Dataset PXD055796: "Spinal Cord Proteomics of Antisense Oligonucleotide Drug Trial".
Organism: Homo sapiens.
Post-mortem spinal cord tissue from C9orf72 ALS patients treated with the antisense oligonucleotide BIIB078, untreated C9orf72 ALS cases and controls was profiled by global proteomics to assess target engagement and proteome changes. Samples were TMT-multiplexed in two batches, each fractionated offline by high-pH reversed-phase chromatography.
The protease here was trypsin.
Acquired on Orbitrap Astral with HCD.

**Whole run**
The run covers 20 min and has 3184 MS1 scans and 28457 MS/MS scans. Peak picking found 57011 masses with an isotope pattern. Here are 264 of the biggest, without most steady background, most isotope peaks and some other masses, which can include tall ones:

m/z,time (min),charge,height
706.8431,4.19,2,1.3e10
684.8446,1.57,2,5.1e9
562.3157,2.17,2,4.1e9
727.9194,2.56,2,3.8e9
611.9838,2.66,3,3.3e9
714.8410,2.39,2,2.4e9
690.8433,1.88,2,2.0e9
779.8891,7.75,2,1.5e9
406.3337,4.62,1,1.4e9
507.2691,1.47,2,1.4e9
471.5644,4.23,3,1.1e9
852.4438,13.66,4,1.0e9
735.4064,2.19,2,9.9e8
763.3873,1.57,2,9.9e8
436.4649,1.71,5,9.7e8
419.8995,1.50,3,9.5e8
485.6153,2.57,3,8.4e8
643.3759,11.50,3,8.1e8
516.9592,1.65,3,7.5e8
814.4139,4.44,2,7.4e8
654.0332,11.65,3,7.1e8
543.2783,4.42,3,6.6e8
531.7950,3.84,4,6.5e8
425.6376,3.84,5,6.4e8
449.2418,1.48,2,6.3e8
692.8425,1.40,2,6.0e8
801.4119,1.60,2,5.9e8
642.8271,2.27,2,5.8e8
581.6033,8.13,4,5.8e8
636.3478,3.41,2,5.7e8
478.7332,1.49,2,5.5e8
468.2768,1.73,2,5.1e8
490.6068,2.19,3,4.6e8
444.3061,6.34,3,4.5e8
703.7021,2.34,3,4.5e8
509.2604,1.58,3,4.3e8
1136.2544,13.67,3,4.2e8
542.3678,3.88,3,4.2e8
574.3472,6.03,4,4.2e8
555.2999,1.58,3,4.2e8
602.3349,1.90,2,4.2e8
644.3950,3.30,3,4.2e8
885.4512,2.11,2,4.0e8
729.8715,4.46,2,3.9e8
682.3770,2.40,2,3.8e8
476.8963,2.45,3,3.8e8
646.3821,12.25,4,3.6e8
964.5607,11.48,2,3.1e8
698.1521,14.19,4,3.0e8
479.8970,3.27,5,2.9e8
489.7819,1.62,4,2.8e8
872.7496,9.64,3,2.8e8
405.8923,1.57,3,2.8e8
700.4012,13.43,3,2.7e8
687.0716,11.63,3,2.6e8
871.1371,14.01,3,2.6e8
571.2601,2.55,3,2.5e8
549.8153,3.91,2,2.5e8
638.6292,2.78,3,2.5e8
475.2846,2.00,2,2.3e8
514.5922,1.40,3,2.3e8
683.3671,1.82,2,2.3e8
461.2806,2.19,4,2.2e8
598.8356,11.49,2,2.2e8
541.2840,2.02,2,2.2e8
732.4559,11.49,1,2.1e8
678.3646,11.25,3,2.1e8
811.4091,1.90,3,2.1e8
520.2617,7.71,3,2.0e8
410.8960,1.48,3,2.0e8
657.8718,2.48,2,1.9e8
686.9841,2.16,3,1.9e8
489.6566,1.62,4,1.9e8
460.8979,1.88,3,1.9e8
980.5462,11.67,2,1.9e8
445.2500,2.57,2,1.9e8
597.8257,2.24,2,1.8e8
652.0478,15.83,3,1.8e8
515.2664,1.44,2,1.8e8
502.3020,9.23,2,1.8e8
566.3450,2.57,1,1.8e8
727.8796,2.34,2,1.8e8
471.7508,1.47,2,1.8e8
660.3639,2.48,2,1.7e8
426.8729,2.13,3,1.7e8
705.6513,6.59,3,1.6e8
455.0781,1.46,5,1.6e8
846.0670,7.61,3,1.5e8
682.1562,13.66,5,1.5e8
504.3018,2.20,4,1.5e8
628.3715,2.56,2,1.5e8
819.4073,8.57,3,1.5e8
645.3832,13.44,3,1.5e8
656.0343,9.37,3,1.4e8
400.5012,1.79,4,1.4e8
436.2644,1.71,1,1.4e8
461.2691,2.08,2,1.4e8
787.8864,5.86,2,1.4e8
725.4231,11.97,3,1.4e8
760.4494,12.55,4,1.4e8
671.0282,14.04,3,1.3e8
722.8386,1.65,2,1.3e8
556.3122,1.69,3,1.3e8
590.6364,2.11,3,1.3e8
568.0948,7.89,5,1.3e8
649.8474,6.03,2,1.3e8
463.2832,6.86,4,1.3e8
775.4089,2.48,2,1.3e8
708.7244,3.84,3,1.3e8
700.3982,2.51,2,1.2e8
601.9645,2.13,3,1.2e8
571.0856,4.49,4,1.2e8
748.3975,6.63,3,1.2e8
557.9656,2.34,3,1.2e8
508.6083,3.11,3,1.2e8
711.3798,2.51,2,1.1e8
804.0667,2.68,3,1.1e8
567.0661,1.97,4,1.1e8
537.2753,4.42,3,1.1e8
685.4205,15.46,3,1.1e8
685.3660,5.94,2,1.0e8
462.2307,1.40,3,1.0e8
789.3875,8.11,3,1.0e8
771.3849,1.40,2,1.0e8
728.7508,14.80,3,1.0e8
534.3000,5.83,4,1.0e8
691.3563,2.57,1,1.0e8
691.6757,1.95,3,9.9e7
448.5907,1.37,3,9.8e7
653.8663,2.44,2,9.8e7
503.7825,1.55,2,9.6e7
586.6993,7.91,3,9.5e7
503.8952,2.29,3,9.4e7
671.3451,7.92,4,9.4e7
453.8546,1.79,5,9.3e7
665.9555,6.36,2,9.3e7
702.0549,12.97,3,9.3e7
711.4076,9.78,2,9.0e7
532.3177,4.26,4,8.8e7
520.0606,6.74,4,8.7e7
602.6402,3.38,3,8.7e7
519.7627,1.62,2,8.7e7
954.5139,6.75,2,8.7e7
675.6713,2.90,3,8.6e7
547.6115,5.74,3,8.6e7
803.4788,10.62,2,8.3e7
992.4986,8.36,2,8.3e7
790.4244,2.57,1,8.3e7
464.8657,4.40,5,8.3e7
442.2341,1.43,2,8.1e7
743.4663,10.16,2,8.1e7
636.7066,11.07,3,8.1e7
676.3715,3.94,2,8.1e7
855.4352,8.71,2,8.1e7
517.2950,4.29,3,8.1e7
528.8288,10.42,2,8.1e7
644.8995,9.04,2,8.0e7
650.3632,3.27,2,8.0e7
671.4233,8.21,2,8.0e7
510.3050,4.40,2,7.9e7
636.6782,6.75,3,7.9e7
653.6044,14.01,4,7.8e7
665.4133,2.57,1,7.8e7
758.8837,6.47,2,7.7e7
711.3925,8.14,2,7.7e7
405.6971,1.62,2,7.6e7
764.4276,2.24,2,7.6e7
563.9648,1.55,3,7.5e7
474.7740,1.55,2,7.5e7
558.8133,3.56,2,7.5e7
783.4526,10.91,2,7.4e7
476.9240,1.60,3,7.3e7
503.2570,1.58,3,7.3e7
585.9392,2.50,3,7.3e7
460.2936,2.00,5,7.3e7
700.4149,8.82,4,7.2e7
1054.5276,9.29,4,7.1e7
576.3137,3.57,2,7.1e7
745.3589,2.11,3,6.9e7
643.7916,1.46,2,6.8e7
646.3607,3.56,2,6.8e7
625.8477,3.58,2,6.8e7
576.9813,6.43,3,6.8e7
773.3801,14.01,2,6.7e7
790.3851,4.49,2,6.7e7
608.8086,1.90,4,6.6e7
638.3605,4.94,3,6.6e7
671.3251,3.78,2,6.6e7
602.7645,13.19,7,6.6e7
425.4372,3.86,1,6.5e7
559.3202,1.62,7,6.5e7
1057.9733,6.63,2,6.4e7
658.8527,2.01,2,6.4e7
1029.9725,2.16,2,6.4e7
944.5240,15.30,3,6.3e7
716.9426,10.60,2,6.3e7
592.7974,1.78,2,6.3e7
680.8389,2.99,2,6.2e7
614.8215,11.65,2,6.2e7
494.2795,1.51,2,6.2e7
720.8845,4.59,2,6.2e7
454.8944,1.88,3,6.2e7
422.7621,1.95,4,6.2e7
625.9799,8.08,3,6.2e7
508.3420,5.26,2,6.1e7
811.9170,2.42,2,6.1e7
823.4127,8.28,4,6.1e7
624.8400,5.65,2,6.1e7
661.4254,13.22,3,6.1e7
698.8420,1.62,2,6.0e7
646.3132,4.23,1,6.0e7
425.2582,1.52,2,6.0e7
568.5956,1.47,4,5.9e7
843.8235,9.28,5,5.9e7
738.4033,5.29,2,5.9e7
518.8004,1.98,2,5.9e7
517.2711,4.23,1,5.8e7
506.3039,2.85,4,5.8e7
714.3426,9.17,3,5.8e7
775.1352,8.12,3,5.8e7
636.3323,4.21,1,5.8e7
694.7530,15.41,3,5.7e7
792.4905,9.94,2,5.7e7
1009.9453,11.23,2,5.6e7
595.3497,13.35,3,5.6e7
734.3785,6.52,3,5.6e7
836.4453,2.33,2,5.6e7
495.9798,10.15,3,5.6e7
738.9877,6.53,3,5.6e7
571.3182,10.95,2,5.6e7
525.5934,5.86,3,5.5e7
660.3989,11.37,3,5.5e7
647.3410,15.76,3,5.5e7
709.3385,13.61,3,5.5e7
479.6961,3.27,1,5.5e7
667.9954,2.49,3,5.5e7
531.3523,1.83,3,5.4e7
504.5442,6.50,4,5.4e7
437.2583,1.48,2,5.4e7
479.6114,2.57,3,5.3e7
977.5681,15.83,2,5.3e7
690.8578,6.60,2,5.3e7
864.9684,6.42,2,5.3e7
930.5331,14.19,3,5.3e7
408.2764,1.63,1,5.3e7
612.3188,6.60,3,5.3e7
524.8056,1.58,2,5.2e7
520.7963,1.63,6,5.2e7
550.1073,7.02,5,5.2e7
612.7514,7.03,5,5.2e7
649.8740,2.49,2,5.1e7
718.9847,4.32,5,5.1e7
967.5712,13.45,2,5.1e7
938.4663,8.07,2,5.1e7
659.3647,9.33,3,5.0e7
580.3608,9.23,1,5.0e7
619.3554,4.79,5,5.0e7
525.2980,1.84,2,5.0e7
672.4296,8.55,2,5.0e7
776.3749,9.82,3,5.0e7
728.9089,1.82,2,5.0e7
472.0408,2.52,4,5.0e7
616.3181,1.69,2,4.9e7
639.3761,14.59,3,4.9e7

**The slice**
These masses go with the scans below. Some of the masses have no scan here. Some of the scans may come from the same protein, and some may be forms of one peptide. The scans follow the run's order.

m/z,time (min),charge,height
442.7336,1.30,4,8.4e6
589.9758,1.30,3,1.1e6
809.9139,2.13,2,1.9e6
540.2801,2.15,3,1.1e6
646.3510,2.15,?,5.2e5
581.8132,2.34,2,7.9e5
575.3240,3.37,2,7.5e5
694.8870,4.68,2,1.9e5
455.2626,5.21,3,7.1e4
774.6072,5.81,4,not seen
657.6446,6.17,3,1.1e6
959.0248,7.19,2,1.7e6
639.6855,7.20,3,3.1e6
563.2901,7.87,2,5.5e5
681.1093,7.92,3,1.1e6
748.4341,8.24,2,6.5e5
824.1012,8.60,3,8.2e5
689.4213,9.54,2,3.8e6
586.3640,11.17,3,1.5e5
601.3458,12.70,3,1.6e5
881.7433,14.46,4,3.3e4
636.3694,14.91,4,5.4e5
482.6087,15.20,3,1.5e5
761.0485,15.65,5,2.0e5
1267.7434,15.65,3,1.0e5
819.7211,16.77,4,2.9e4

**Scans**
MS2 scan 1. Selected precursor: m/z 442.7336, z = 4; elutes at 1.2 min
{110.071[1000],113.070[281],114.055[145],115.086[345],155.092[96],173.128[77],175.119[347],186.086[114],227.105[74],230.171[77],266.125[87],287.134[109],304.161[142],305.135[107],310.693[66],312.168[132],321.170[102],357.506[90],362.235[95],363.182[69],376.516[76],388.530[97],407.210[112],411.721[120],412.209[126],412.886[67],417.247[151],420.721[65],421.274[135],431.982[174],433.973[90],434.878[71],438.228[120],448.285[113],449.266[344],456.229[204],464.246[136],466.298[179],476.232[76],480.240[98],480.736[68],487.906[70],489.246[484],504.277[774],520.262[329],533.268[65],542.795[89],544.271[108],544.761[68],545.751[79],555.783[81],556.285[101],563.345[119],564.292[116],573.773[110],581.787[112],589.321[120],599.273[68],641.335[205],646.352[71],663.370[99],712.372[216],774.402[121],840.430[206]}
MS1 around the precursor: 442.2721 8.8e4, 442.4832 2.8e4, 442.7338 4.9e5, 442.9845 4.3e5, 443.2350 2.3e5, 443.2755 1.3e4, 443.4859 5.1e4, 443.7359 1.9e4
Matches:
* [TMTpro]-GSRGQ[Deamidated]HQAHSLER [0.90]
Protein: Myelin proteolipid protein (PLP1, P60201)
Fragment assignments: imm H 110.071 | y1 175.119 | internal HQ 266.125 | y2-NH3 287.134 | y2 304.161 | y5-H2O²⁺ 312.168 | y5²⁺ 321.170 | b1 362.235 | y7-NH3²⁺ 412.209 | y3 417.247 | y7²⁺ 420.721 | a2 421.274 | precursor-H2O⁴⁺ 438.228 | b2 449.266 | b6-NH3²⁺ 456.229 | y8-H2O²⁺ 480.240 | y8-NH3²⁺ 480.736 | y8²⁺ 489.246 | y4 504.277 | b7-NH3²⁺ 520.262 | y9-H2O²⁺ 544.761 | b8-NH3²⁺ 555.783 | b8-NH3²⁺+i 556.285 | b8²⁺ 564.292 | y10-NH3²⁺ 573.773 | y5 641.335 | y6 712.372 | b5-NH3 774.402 | y7 840.430

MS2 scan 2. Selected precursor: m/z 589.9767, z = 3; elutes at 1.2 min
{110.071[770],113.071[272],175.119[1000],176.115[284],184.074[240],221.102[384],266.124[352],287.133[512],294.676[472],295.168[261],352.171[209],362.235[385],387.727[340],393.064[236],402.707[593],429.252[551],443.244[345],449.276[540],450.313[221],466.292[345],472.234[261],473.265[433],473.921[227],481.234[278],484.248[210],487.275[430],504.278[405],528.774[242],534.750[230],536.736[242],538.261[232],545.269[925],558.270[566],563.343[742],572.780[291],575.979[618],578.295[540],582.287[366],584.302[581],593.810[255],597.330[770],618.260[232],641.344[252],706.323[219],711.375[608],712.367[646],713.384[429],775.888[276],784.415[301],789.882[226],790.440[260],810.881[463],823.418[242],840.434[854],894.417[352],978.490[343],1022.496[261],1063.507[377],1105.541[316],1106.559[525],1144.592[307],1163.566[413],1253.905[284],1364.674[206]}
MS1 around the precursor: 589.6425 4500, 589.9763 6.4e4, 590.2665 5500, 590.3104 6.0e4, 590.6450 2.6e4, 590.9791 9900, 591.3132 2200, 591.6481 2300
Matches:
* [TMTpro]-GSR[Deamidated]GQHQAHSLER [0.35]
* [TMTpro]-GSRGQHQ[Deamidated]AHSLER [0.20]
* [TMTpro]-GSRGQ[Deamidated]HQAHSLER [0.15]
The site of the modification is ambiguous.
Protein: Myelin proteolipid protein (PLP1, P60201), if the peptide is right
Fragment assignments, assuming the first: imm H 110.071 | y1 175.119 | y2-NH3 287.133 | b3-H2O²⁺ 294.676 | b3-NH3²⁺ 295.168 | b1 362.235 | b2 449.276 | y4 504.278 | b7²⁺ 528.774 | y10-H2O²⁺ 572.780 | precursor-NH3³⁺ 584.302 | y5 641.344 | y6 712.367 | y7-NH3 823.418 | y7 840.434 | y9 1105.541

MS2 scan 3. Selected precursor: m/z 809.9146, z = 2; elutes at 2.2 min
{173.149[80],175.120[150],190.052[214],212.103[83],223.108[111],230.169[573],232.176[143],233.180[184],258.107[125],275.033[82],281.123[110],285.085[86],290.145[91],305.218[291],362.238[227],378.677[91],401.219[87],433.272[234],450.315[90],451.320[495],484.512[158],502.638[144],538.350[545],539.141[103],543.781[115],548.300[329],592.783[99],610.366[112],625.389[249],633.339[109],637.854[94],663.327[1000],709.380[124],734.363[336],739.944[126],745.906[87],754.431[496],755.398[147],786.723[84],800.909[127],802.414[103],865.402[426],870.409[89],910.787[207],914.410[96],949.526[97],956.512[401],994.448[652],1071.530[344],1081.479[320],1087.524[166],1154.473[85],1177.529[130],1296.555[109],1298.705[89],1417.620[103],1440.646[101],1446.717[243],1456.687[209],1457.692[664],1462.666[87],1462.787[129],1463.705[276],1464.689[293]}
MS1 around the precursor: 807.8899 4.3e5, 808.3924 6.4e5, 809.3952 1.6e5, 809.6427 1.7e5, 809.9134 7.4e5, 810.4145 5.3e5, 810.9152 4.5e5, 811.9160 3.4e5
Matches:
* [TMTpro]-GADDAMESSK[TMTpro] [0.99]
Protein: Atlastin-3 (ATL3, Q6DD88)
Fragment assignments: b1 362.238 | b2 433.272 | y1 451.320 | y2 538.350 | b3 548.300 | y3 625.389 | b4 663.327 | b5 734.363 | y4 754.431 | precursor-H2O²⁺ 800.909 | b6 865.402 | y6 956.512 | b7 994.448 | y7 1071.530 | b8 1081.479

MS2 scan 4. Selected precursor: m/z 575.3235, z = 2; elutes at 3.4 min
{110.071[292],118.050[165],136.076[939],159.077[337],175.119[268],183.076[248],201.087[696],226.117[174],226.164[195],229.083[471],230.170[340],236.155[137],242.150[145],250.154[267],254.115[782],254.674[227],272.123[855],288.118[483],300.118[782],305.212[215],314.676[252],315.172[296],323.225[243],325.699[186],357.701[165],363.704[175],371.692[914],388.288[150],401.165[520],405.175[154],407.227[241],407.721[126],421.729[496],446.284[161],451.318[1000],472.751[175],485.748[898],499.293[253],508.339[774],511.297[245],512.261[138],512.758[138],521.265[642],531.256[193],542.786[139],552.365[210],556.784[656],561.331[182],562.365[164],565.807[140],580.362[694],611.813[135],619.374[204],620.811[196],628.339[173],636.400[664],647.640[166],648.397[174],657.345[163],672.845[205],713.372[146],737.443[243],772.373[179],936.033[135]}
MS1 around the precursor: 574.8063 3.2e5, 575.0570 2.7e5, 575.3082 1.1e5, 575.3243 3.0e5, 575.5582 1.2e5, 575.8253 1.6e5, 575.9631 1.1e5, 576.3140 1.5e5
Matches:
* [Acetyl]-ASAELQGK[TMTpro] [0.85]
Protein: Protein phosphatase 1 regulatory subunit 21 (PPP1R21, Q6ZMI0)
Fragment assignments: b2-H2O 183.076 | b2 201.087 | b3-H2O 254.115 | b3 272.123 | internal SAE 288.118 | cleaved tag 305.212 | b4 401.165 | y1 451.318 | y2 508.339 | y3-NH3 619.374 | y3 636.400

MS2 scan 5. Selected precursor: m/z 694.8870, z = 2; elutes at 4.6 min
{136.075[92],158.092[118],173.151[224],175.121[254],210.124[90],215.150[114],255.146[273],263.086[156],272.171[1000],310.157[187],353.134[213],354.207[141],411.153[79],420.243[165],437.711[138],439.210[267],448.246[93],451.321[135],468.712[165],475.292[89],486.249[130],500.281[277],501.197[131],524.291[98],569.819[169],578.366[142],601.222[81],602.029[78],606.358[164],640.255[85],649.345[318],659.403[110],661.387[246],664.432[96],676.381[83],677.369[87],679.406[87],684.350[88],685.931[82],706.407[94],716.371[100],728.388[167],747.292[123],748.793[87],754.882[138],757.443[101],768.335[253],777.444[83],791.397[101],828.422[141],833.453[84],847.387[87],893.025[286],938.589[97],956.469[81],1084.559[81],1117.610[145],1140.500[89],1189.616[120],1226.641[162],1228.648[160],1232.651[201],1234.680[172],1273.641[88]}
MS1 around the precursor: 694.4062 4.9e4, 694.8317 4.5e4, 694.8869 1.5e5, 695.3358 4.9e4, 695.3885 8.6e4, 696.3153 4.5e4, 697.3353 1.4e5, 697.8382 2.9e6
Matches:
* [TMTpro]-NLEVEVEPR [0.95]
Protein: Cyclin-G-associated kinase (GAK, O14976)
Fragment assignments: y1-NH3 158.092 | y1 175.121 | y2-NH3 255.146 | y2 272.171 | y4 500.281 | b3 661.387 | y6 728.388 | b7 1117.610

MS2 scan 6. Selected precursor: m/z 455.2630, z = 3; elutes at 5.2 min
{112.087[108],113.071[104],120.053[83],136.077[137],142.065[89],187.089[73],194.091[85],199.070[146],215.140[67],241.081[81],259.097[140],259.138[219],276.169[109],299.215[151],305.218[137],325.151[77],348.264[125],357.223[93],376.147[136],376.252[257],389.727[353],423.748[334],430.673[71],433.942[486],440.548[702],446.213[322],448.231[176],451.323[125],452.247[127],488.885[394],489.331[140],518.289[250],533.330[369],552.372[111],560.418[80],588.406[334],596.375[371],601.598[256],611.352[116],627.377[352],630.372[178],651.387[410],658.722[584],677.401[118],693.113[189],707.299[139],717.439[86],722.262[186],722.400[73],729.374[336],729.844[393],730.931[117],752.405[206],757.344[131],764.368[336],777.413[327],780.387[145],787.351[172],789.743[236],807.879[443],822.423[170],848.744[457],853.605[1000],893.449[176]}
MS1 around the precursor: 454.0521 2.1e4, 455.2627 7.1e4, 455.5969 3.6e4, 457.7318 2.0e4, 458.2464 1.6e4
Matches:
* [TMTpro]-ALVEEEITR [0.90]
Protein: Cyclin-G-associated kinase (GAK, O14976)
Fragment assignments: imm R-NH3 112.087 | y2-NH3 259.138 | y2 276.169 | b1 376.252 | b2 489.331 | y4 518.289 | a3 560.418 | b3 588.406 | b4 717.439

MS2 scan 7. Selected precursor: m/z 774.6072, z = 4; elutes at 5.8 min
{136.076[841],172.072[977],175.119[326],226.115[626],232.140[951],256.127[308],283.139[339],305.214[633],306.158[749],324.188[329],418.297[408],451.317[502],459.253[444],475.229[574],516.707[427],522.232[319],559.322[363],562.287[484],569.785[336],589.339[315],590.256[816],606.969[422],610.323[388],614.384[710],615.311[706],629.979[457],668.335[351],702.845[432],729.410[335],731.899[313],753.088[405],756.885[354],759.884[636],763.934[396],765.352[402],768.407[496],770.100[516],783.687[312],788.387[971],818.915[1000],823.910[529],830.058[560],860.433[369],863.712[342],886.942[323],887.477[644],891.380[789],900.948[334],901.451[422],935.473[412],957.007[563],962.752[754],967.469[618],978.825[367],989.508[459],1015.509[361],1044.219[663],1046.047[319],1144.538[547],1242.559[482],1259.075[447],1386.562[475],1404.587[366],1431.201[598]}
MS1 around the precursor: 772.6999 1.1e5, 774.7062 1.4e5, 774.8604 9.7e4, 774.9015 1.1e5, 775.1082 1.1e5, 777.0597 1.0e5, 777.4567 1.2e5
Matches:
* [TMTpro]-LLETPYHC[Carbamidomethyl]EAGAATDAEATEADGADGR [0.90]
Protein: Protein adenylyltransferase SelO, mitochondrial (SELENOO, Q9BVL4)
Fragment assignments: imm Y 136.076 | y1 175.119 | y2 232.140 | cleaved tag 305.214 | b1 418.297 | y5 475.229 | y6 590.256 | b10²⁺ 759.884 | precursor-H2O⁴⁺ 770.100 | b11²⁺ 788.387 | b12²⁺ 823.910 | y9 891.380 | b14-H2O²⁺ 900.948 | b14-H2O²⁺+i 901.451 | b15²⁺ 967.469 | b19-H2O²⁺ 1144.538

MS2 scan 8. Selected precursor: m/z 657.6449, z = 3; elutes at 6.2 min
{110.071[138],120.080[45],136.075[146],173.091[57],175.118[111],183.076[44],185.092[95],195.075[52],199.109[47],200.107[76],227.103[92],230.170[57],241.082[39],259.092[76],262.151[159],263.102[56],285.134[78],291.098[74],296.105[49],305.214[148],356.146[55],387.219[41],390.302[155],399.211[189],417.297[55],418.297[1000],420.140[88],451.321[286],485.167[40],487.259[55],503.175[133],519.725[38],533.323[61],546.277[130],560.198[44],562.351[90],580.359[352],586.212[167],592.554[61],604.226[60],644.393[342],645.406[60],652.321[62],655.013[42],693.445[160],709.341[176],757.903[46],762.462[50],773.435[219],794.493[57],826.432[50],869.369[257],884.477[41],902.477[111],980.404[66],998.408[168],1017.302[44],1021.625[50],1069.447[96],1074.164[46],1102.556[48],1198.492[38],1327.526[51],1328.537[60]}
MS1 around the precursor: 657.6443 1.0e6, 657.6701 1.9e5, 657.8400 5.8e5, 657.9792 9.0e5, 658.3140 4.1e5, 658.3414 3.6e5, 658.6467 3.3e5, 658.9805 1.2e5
Matches:
* [TMTpro]-LPEEEAEC[Carbamidomethyl]YFHSR [0.99]
Protein: Pyridoxine-5'-phosphate oxidase (PNPO, Q9NVS9)
Fragment assignments: imm H 110.071 | imm F 120.080 | imm Y 136.075 | y1 175.118 | internal PE-CO 199.109 | y3²⁺ 200.107 | internal PE 227.103 | internal EE-H2O 241.082 | internal EE 259.092 | y2 262.151 | internal FH 285.134 | cleaved tag 305.214 | internal PEE 356.146 | a1 390.302 | y3 399.211 | b1 418.297 | y4 546.277 | b3 644.393 | y5 709.341 | b4 773.435 | y6 869.369 | b5 902.477 | y7-H2O 980.404 | y7 998.408 | y8 1069.447 | b7 1102.556 | y9 1198.492 | y10 1327.526 | y10+i 1328.537

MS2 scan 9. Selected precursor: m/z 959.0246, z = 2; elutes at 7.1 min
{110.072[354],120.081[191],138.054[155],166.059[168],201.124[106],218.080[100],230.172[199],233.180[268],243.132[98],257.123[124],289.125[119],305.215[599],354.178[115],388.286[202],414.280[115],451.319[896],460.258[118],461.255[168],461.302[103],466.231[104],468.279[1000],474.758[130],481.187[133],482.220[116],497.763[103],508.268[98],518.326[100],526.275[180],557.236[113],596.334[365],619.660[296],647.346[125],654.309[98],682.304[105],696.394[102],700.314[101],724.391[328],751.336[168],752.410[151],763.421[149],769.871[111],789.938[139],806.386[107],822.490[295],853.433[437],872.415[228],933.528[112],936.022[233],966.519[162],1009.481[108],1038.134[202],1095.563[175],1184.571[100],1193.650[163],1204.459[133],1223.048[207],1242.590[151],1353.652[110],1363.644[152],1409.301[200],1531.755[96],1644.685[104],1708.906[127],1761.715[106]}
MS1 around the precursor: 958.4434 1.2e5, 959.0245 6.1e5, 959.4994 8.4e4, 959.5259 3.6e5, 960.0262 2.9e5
Matches:
* [TMTpro]-YQQELEEEIK[TMTpro] [0.99]
Protein: Atlastin-3 (ATL3, Q6DD88)
Fragment assignments: cleaved tag 305.215 | y1 451.319 | b1 468.279 | b2 596.334 | a3 696.394 | b3 724.391 | y4 822.490 | b4 853.433 | y5-H2O 933.528 | b5 966.519 | b6 1095.563 | y7 1193.650 | b8 1353.652

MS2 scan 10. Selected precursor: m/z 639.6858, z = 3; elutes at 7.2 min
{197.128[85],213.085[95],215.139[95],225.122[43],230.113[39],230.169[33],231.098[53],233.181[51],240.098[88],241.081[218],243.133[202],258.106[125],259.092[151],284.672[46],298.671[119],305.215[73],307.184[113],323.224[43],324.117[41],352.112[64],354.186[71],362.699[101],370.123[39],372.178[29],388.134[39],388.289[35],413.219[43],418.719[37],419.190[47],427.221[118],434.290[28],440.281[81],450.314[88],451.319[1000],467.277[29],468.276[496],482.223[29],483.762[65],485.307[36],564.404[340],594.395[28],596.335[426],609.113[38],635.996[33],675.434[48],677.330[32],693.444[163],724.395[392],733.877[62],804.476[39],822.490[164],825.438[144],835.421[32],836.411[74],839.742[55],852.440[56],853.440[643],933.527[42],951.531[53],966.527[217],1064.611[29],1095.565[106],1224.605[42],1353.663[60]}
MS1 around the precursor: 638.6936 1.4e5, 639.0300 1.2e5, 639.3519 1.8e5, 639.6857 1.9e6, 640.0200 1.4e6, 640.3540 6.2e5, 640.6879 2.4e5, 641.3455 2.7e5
The same neutral mass as scan 9, in a different charge state and at about the same time. The peaks in common include that scan's b2, b3, b4, b5, b6, b8, y1 and y4.
Matches:
* [TMTpro]-YQQELEEEIK[TMTpro] [0.99]
Protein: Atlastin-3 (ATL3, Q6DD88)
Fragment assignments: internal EL-CO 215.139 | internal EL-H2O 225.122 | internal QE-CO 230.113 | internal EE-CO 231.098 | internal QE-H2O 240.098 | internal EE-H2O 241.081 | internal EL 243.133 | internal QE 258.106 | internal EE 259.092 | cleaved tag 305.215 | internal EEE-H2O 370.123 | internal ELE 372.178 | internal EEE 388.134 | y1-NH3 434.290 | a1 440.281 | y1 451.319 | b1 468.276 | y2 564.404 | b2 596.335 | y3-H2O 675.434 | y3 693.444 | b3 724.395 | y4-H2O 804.476 | y4 822.490 | a4 825.438 | b4-H2O 835.421 | b4-NH3 836.411 | b4 853.440 | y5-H2O 933.527 | y5 951.531 | b5 966.527 | y6 1064.611 | b6 1095.565 | b7 1224.605 | b8 1353.663

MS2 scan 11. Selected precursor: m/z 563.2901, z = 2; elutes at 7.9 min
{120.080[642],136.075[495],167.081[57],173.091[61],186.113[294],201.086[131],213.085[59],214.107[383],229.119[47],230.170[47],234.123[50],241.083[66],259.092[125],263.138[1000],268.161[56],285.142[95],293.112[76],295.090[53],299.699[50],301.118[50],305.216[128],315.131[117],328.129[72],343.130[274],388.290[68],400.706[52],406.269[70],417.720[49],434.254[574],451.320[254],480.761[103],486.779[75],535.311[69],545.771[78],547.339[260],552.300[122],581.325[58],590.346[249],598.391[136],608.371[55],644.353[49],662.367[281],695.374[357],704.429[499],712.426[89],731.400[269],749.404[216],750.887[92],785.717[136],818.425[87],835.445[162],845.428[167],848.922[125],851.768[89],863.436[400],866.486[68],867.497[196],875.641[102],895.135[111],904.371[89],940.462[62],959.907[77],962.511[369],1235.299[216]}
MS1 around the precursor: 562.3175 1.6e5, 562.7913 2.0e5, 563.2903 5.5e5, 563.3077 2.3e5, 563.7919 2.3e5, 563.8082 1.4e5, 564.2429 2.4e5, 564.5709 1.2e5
Matches:
* [TMTpro]-ELDSNPF [0.95]
Protein: Pyridoxine-5'-phosphate oxidase (PNPO, Q9NVS9)
Fragment assignments: imm F 120.080 | y2 263.138 | cleaved tag 305.216 | b1 434.254 | b2 547.339 | b3-H2O 644.353 | b3 662.367 | b4-H2O 731.400 | b4 749.404 | a5 835.445 | b5-H2O 845.428 | b5 863.436

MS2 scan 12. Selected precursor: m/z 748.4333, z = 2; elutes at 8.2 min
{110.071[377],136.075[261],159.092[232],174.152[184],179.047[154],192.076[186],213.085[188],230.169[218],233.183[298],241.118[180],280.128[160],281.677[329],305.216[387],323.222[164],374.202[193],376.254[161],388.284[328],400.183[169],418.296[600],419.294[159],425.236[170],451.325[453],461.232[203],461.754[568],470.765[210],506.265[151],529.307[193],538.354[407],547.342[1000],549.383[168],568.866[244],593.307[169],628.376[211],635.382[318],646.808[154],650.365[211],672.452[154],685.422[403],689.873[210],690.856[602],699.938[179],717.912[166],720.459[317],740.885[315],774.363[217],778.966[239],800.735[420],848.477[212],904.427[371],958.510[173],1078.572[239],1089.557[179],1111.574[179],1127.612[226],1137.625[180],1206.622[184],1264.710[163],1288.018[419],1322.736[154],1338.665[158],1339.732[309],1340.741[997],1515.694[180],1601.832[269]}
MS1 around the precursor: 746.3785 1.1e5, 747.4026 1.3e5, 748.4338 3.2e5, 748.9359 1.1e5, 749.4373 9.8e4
Matches:
* [TMTpro]-IETYFSK[TMTpro] [0.99]
Protein: Myelin proteolipid protein (PLP1, P60201)
Fragment assignments: imm Y 136.075 | cleaved tag 305.216 | b1 418.296 | y1 451.325 | y2 538.354 | b2 547.342 | y3 685.422 | y4 848.477 | b5 958.510 | y6 1078.572

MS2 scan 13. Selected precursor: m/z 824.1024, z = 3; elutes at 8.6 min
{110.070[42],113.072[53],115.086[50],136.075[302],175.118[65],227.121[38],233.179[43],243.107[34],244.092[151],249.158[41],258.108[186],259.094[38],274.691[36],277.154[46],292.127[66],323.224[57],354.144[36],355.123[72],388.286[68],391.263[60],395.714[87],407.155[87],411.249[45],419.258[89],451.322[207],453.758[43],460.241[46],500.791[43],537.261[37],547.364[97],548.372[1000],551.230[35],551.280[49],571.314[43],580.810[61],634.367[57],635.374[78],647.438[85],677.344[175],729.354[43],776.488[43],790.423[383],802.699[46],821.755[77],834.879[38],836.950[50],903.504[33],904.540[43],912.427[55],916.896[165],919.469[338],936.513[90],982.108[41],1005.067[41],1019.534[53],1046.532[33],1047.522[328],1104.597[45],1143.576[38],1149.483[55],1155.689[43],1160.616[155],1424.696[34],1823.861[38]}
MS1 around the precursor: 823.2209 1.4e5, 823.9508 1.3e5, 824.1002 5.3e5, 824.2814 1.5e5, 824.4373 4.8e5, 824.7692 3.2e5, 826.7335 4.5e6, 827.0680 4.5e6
Matches:
* [TMTpro]-NEELEQLYQDQEVPK[TMTpro] [0.99]
Protein: Pyridoxine-5'-phosphate oxidase (PNPO, Q9NVS9)
Fragment assignments: imm Y 136.075 | internal QD 244.092 | internal LY-CO 249.158 | internal EQ 258.108 | internal EE 259.094 | y2²⁺ 274.691 | internal LY 277.154 | internal YQ 292.127 | a1 391.263 | internal YQD 407.155 | b1 419.258 | y1 451.322 | y2 548.372 | y3 647.438 | b3 677.344 | y4 776.488 | b4 790.423 | y5 904.540 | b5 919.469 | a6 1019.534 | b6 1047.522 | b7-NH3 1143.576 | b7 1160.616 | b12 1823.861

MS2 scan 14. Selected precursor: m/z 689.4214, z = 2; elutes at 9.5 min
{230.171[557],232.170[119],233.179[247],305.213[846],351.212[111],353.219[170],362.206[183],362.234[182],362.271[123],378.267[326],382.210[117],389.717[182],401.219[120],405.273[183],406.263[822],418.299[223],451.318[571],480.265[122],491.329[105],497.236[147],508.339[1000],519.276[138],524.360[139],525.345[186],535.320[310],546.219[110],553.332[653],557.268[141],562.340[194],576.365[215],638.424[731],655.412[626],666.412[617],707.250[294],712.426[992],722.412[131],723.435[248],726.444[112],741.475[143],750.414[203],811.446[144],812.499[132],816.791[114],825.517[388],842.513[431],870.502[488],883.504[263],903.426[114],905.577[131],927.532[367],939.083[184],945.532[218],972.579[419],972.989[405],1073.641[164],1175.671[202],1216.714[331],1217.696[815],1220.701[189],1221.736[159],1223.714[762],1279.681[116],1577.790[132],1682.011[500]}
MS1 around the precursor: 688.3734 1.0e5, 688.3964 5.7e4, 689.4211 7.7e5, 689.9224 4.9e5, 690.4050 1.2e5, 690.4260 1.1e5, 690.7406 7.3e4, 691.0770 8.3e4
Matches:
* [TMTpro]-TFLGFGK[TMTpro] [0.99]
Protein: Ubiquitin carboxyl-terminal hydrolase 5 (USP5, P45974)
Fragment assignments: cleaved tag 305.213 | a1 378.267 | b1 406.263 | y1 451.318 | y2 508.339 | a2 525.345 | b2-H2O 535.320 | b2 553.332 | a3 638.424 | y3 655.412 | b3 666.412 | y4 712.426 | b4 723.435 | y5 825.517 | a5 842.513 | b5 870.502 | b6 927.532 | y6 972.579

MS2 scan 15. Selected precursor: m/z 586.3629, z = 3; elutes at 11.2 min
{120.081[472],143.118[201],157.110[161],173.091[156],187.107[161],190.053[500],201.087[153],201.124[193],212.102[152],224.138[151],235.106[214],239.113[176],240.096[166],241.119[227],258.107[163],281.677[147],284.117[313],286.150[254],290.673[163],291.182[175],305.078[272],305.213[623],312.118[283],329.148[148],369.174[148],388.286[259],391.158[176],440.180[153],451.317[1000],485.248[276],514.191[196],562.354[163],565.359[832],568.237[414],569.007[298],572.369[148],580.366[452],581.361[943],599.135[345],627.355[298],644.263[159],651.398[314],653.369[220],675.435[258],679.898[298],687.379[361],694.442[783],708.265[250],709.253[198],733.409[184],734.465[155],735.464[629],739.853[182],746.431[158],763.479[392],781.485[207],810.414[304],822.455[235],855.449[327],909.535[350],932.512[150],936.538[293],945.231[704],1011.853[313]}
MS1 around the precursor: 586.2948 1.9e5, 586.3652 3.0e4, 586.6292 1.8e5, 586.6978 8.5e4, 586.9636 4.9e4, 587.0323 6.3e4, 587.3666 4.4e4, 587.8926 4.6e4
Matches:
* [TMTpro]-YIISQLGLNK[TMTpro] [0.99]
Protein: Microtubule-associated serine/threonine-protein kinase 4 (MAST4, O15021)
Fragment assignments: cleaved tag 305.213 | y1 451.317 | y2 565.359 | b2 581.361 | b3 694.442 | y4 735.464 | b5 909.535

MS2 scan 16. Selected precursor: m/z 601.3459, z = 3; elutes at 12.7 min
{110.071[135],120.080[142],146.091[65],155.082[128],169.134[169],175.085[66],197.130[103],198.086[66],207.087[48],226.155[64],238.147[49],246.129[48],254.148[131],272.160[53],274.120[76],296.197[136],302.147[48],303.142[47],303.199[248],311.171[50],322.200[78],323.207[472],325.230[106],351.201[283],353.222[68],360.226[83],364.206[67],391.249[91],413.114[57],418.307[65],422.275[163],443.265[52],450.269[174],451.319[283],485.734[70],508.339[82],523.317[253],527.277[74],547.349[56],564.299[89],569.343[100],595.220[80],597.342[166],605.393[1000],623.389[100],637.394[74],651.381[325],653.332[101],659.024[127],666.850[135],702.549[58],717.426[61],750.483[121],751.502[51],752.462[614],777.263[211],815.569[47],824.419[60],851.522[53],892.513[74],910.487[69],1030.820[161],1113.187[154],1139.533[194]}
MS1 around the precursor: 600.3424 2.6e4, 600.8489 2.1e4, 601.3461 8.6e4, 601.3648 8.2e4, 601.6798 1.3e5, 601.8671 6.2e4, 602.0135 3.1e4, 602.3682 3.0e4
Matches:
* [TMTpro]-FAQLQC[Carbamidomethyl]LWK[TMTpro] [0.99]
Protein: Solute carrier family 66 member 3 (SLC66A3, Q8N755)
Fragment assignments: imm F 120.080 | y1 451.319 | b2 523.317 | a3 623.389 | y2 637.394 | b3 651.381 | y3 750.483 | b5 892.513

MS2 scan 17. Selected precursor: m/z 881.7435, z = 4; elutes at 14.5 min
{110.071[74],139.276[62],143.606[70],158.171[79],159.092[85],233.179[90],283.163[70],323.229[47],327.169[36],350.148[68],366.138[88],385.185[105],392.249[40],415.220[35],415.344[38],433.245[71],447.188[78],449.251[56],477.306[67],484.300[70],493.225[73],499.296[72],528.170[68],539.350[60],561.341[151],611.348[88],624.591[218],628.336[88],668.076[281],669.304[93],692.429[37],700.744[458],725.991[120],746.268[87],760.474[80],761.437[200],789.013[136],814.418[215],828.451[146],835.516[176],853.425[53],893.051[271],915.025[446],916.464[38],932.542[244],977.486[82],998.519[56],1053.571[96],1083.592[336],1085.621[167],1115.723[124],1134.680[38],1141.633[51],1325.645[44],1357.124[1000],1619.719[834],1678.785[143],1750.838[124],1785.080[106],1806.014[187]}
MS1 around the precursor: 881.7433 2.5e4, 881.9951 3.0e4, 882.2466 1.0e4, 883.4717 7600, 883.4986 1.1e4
Matches:
* [TMTpro]-K[TMTpro]GK[TMTpro]ELDSNPFASLVFYWEPLNR as its M+1 isotope [0.70]
Protein: Pyridoxine-5'-phosphate oxidase (PNPO, Q9NVS9), if the peptide is right
Fragment assignments: imm W 159.092 | y4 499.296 | y5 628.336 | b11³⁺ 700.744 | b5-H2O²⁺ 725.991 | y6 814.418 | b8²⁺ 893.051 | b9-H2O²⁺ 932.542 | y7 977.486 | b12-NH3²⁺ 1085.621 | b8 1785.080

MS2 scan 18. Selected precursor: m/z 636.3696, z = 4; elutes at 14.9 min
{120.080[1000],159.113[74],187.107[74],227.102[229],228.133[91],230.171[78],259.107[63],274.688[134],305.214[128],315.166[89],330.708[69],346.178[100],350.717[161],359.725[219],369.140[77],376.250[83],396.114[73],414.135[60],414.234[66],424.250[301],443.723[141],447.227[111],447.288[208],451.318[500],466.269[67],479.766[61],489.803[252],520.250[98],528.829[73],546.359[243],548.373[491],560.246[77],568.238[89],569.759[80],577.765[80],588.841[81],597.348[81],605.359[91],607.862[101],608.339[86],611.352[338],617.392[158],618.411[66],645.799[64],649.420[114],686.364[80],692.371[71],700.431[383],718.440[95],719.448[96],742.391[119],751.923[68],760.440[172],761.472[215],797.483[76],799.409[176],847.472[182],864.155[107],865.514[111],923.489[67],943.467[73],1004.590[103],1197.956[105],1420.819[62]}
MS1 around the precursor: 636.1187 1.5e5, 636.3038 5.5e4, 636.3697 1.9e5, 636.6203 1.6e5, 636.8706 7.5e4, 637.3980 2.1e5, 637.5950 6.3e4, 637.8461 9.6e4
Matches:
* [TMTpro]-LSNVEASK[TMTpro]ENVSQPK[TMTpro] [0.60]
Protein: Kinesin-like protein KIF20B (KIF20B, Q96Q89), if the peptide is right
Fragment assignments: y2²⁺ 274.688 | cleaved tag 305.214 | y1 451.318 | y2 548.373 | b4-H2O 700.431 | b4 718.440 | b5 847.472 | b8-NH3 1420.819

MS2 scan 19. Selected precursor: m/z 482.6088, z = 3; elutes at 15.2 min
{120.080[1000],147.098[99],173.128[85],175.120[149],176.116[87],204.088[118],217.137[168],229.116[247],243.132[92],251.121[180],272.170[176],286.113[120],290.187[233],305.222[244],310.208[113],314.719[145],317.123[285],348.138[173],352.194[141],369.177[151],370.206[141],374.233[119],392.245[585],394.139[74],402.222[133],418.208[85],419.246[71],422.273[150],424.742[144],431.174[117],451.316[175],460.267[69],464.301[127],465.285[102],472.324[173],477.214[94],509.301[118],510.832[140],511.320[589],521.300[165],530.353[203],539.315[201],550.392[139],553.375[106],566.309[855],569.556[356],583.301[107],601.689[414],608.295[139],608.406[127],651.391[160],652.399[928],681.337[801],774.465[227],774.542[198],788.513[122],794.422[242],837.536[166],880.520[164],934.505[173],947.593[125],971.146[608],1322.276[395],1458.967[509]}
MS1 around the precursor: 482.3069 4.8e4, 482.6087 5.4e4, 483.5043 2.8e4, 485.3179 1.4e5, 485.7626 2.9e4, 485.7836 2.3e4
Matches:
* [TMTpro]-SFILDFMLR [0.75]
* [TMTpro]-SFLLDFMLR [0.20]
The sequence fits with Ile and with Leu.
Protein: Atlastin-3 (ATL3, Q6DD88) (or a close relative)
Fragment assignments, assuming the first: imm F 120.080 | y1 175.120 | y8³⁺ 352.194 | b1 392.245 | y3-NH3 402.222 | y3 419.246 | a2 511.320 | b2-H2O 521.300 | b2 539.315 | y4 566.309 | b3 652.399 | y5 681.337 | y6 794.422 | b5 880.520

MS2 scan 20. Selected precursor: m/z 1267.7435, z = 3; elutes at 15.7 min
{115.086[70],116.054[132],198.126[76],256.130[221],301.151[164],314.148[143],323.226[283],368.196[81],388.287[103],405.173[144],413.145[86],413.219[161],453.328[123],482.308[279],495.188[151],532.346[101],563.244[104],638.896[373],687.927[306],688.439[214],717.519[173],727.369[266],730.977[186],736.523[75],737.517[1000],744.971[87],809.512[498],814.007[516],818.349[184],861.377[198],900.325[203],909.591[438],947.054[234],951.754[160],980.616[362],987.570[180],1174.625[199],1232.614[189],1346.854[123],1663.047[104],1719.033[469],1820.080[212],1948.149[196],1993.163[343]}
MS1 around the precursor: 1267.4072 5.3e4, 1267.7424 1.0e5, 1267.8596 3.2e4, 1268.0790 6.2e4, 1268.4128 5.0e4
Matches:
* [TMTpro]-K[TMTpro]PEIAQVIASYTATGPEQLTLAPGQLILIR as its M+1 isotope [0.60]
Protein: Intersectin-1 (ITSN1, Q15811), if the peptide is right
Fragment assignments: internal TGP 256.130 | b3²⁺ 482.308 | b7²⁺ 687.927 | b1 737.517 | y8 909.591 | b12-NH3²⁺ 947.054 | y9 980.616 | y19-H2O²⁺ 987.570 | y16 1719.033 | y17 1820.080

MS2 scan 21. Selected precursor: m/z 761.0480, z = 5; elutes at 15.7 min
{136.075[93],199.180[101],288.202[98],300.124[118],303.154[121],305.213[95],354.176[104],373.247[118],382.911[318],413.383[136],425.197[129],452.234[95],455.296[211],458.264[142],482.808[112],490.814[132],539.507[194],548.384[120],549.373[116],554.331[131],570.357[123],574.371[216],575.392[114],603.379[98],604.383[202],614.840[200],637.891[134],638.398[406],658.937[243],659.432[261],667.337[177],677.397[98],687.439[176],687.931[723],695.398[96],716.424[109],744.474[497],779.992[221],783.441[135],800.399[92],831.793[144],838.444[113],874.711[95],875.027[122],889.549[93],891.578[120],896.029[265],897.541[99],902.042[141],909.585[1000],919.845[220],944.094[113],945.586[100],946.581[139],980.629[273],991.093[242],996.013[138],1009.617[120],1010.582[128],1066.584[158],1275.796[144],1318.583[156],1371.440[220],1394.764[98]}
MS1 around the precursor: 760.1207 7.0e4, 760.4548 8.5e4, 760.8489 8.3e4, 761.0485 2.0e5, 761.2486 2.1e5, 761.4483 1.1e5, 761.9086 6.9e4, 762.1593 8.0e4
Matches:
* [TMTpro]-K[TMTpro]PEIAQVIASYTATGPEQLTLAPGQLILIR as its M+1 isotope [0.90]
Protein: Intersectin-1 (ITSN1, Q15811)
Fragment assignments: imm Y 136.075 | y2 288.202 | cleaved tag 305.213 | internal APGQ 354.176 | y8²⁺ 455.296 | y9²⁺ 490.814 | b5²⁺ 574.371 | b6²⁺ 638.398 | b7²⁺ 687.931 | b8²⁺ 744.474 | b9²⁺ 779.992 | b11-H2O²⁺ 896.029 | y8 909.585 | b3-NH3 946.581 | y9 980.629 | b6 1275.796

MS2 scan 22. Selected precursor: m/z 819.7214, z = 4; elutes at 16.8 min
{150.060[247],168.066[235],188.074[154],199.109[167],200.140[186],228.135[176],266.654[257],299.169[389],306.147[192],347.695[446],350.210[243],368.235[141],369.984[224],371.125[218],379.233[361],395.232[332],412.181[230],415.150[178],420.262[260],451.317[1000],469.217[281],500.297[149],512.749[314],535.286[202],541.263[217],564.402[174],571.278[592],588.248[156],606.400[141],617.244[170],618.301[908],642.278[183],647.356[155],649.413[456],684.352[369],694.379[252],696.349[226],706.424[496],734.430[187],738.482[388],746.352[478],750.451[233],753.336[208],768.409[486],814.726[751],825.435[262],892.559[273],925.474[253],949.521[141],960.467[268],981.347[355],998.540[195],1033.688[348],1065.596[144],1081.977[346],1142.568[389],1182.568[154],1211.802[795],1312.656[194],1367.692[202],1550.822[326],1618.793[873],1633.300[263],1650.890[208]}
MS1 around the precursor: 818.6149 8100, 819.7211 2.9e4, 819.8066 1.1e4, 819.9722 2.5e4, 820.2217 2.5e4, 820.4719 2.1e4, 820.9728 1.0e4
Matches:
* [TMTpro]-GFGGAMTDAAALNILALSPPAQNLLLK[TMTpro] [0.60]
Protein: Lysosomal acid glucosylceramidase (GBA1, P04062), if the peptide is right
Fragment assignments: y1 451.317 | y2 564.402 | y9²⁺ 649.413 | b5 694.379 | b6 825.435 | b12 1367.692

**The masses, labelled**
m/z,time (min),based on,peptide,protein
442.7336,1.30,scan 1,[TMTpro]-GSRGQ[Deamidated]HQAHSLER,PLP1
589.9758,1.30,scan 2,[TMTpro]-GSR[Deamidated]GQHQAHSLER (only a guess),"PLP1, if the peptide is right"
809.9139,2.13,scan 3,[TMTpro]-GADDAMESSK[TMTpro],ATL3
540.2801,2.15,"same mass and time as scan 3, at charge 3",[TMTpro]-GADDAMESSK[TMTpro],ATL3
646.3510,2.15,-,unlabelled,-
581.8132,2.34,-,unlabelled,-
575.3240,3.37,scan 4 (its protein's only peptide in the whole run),[Acetyl]-ASAELQGK[TMTpro],PPP1R21 (rests on one peptide)
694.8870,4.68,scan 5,[TMTpro]-NLEVEVEPR,GAK
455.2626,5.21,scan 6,[TMTpro]-ALVEEEITR,GAK
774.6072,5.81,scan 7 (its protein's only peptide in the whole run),[TMTpro]-LLETPYHC[Carbamidomethyl]EAGAATDAEATEADGADGR,SELENOO (rests on one peptide)
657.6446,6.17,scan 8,[TMTpro]-LPEEEAEC[Carbamidomethyl]YFHSR,PNPO
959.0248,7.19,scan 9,[TMTpro]-YQQELEEEIK[TMTpro],ATL3
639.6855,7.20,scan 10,[TMTpro]-YQQELEEEIK[TMTpro],ATL3
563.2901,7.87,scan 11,[TMTpro]-ELDSNPF,PNPO
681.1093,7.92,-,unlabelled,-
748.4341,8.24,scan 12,[TMTpro]-IETYFSK[TMTpro],PLP1
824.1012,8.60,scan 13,[TMTpro]-NEELEQLYQDQEVPK[TMTpro],PNPO
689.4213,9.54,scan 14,[TMTpro]-TFLGFGK[TMTpro],USP5
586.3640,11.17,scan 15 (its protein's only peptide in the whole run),[TMTpro]-YIISQLGLNK[TMTpro],MAST4 (rests on one peptide)
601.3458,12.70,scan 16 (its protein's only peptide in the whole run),[TMTpro]-FAQLQC[Carbamidomethyl]LWK[TMTpro],SLC66A3 (rests on one peptide)
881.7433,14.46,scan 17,[TMTpro]-K[TMTpro]GK[TMTpro]ELDSNPFASLVFYWEPLNR as its M+1 isotope (uncertain),"PNPO, if the peptide is right"
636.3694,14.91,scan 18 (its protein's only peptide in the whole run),[TMTpro]-LSNVEASK[TMTpro]ENVSQPK[TMTpro] (uncertain),"KIF20B, if the peptide is right (rests on one peptide)"
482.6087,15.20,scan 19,[TMTpro]-SFILDFMLR (I or L uncertain),ATL3 (or a close relative)
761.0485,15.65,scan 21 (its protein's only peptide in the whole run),[TMTpro]-K[TMTpro]PEIAQVIASYTATGPEQLTLAPGQLILIR as its M+1 isotope,ITSN1 (rests on one peptide)
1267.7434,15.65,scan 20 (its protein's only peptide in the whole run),[TMTpro]-K[TMTpro]PEIAQVIASYTATGPEQLTLAPGQLILIR as its M+1 isotope (uncertain),"ITSN1, if the peptide is right (rests on one peptide)"
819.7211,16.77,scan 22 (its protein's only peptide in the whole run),[TMTpro]-GFGGAMTDAAALNILALSPPAQNLLLK[TMTpro] (uncertain),"GBA1, if the peptide is right (rests on one peptide)"

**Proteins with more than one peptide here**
- Scans 1 and 12: 2 peptides of Myelin proteolipid protein (PLP1, P60201). These scans cover residues 47-53 and 125-137 of its 277 residues. Scan 2 may belong here too.
- Scans 3, 9, 10 and 19: 3 peptides of Atlastin-3 (ATL3, Q6DD88). These scans cover residues 14-23, 74-82 and 413-422 of its 541 residues. 1 of the peptides could also come from a close relative.
- Scans 5 and 6: 2 peptides of Cyclin-G-associated kinase (GAK, O14976). These scans cover residues 212-220 and 704-712 of its 1311 residues.
- Scans 8, 11 and 13: 3 peptides of Pyridoxine-5'-phosphate oxidase (PNPO, Q9NVS9). These scans cover residues 120-126, 149-161 and 188-202 of its 261 residues. Scan 17 may belong here too.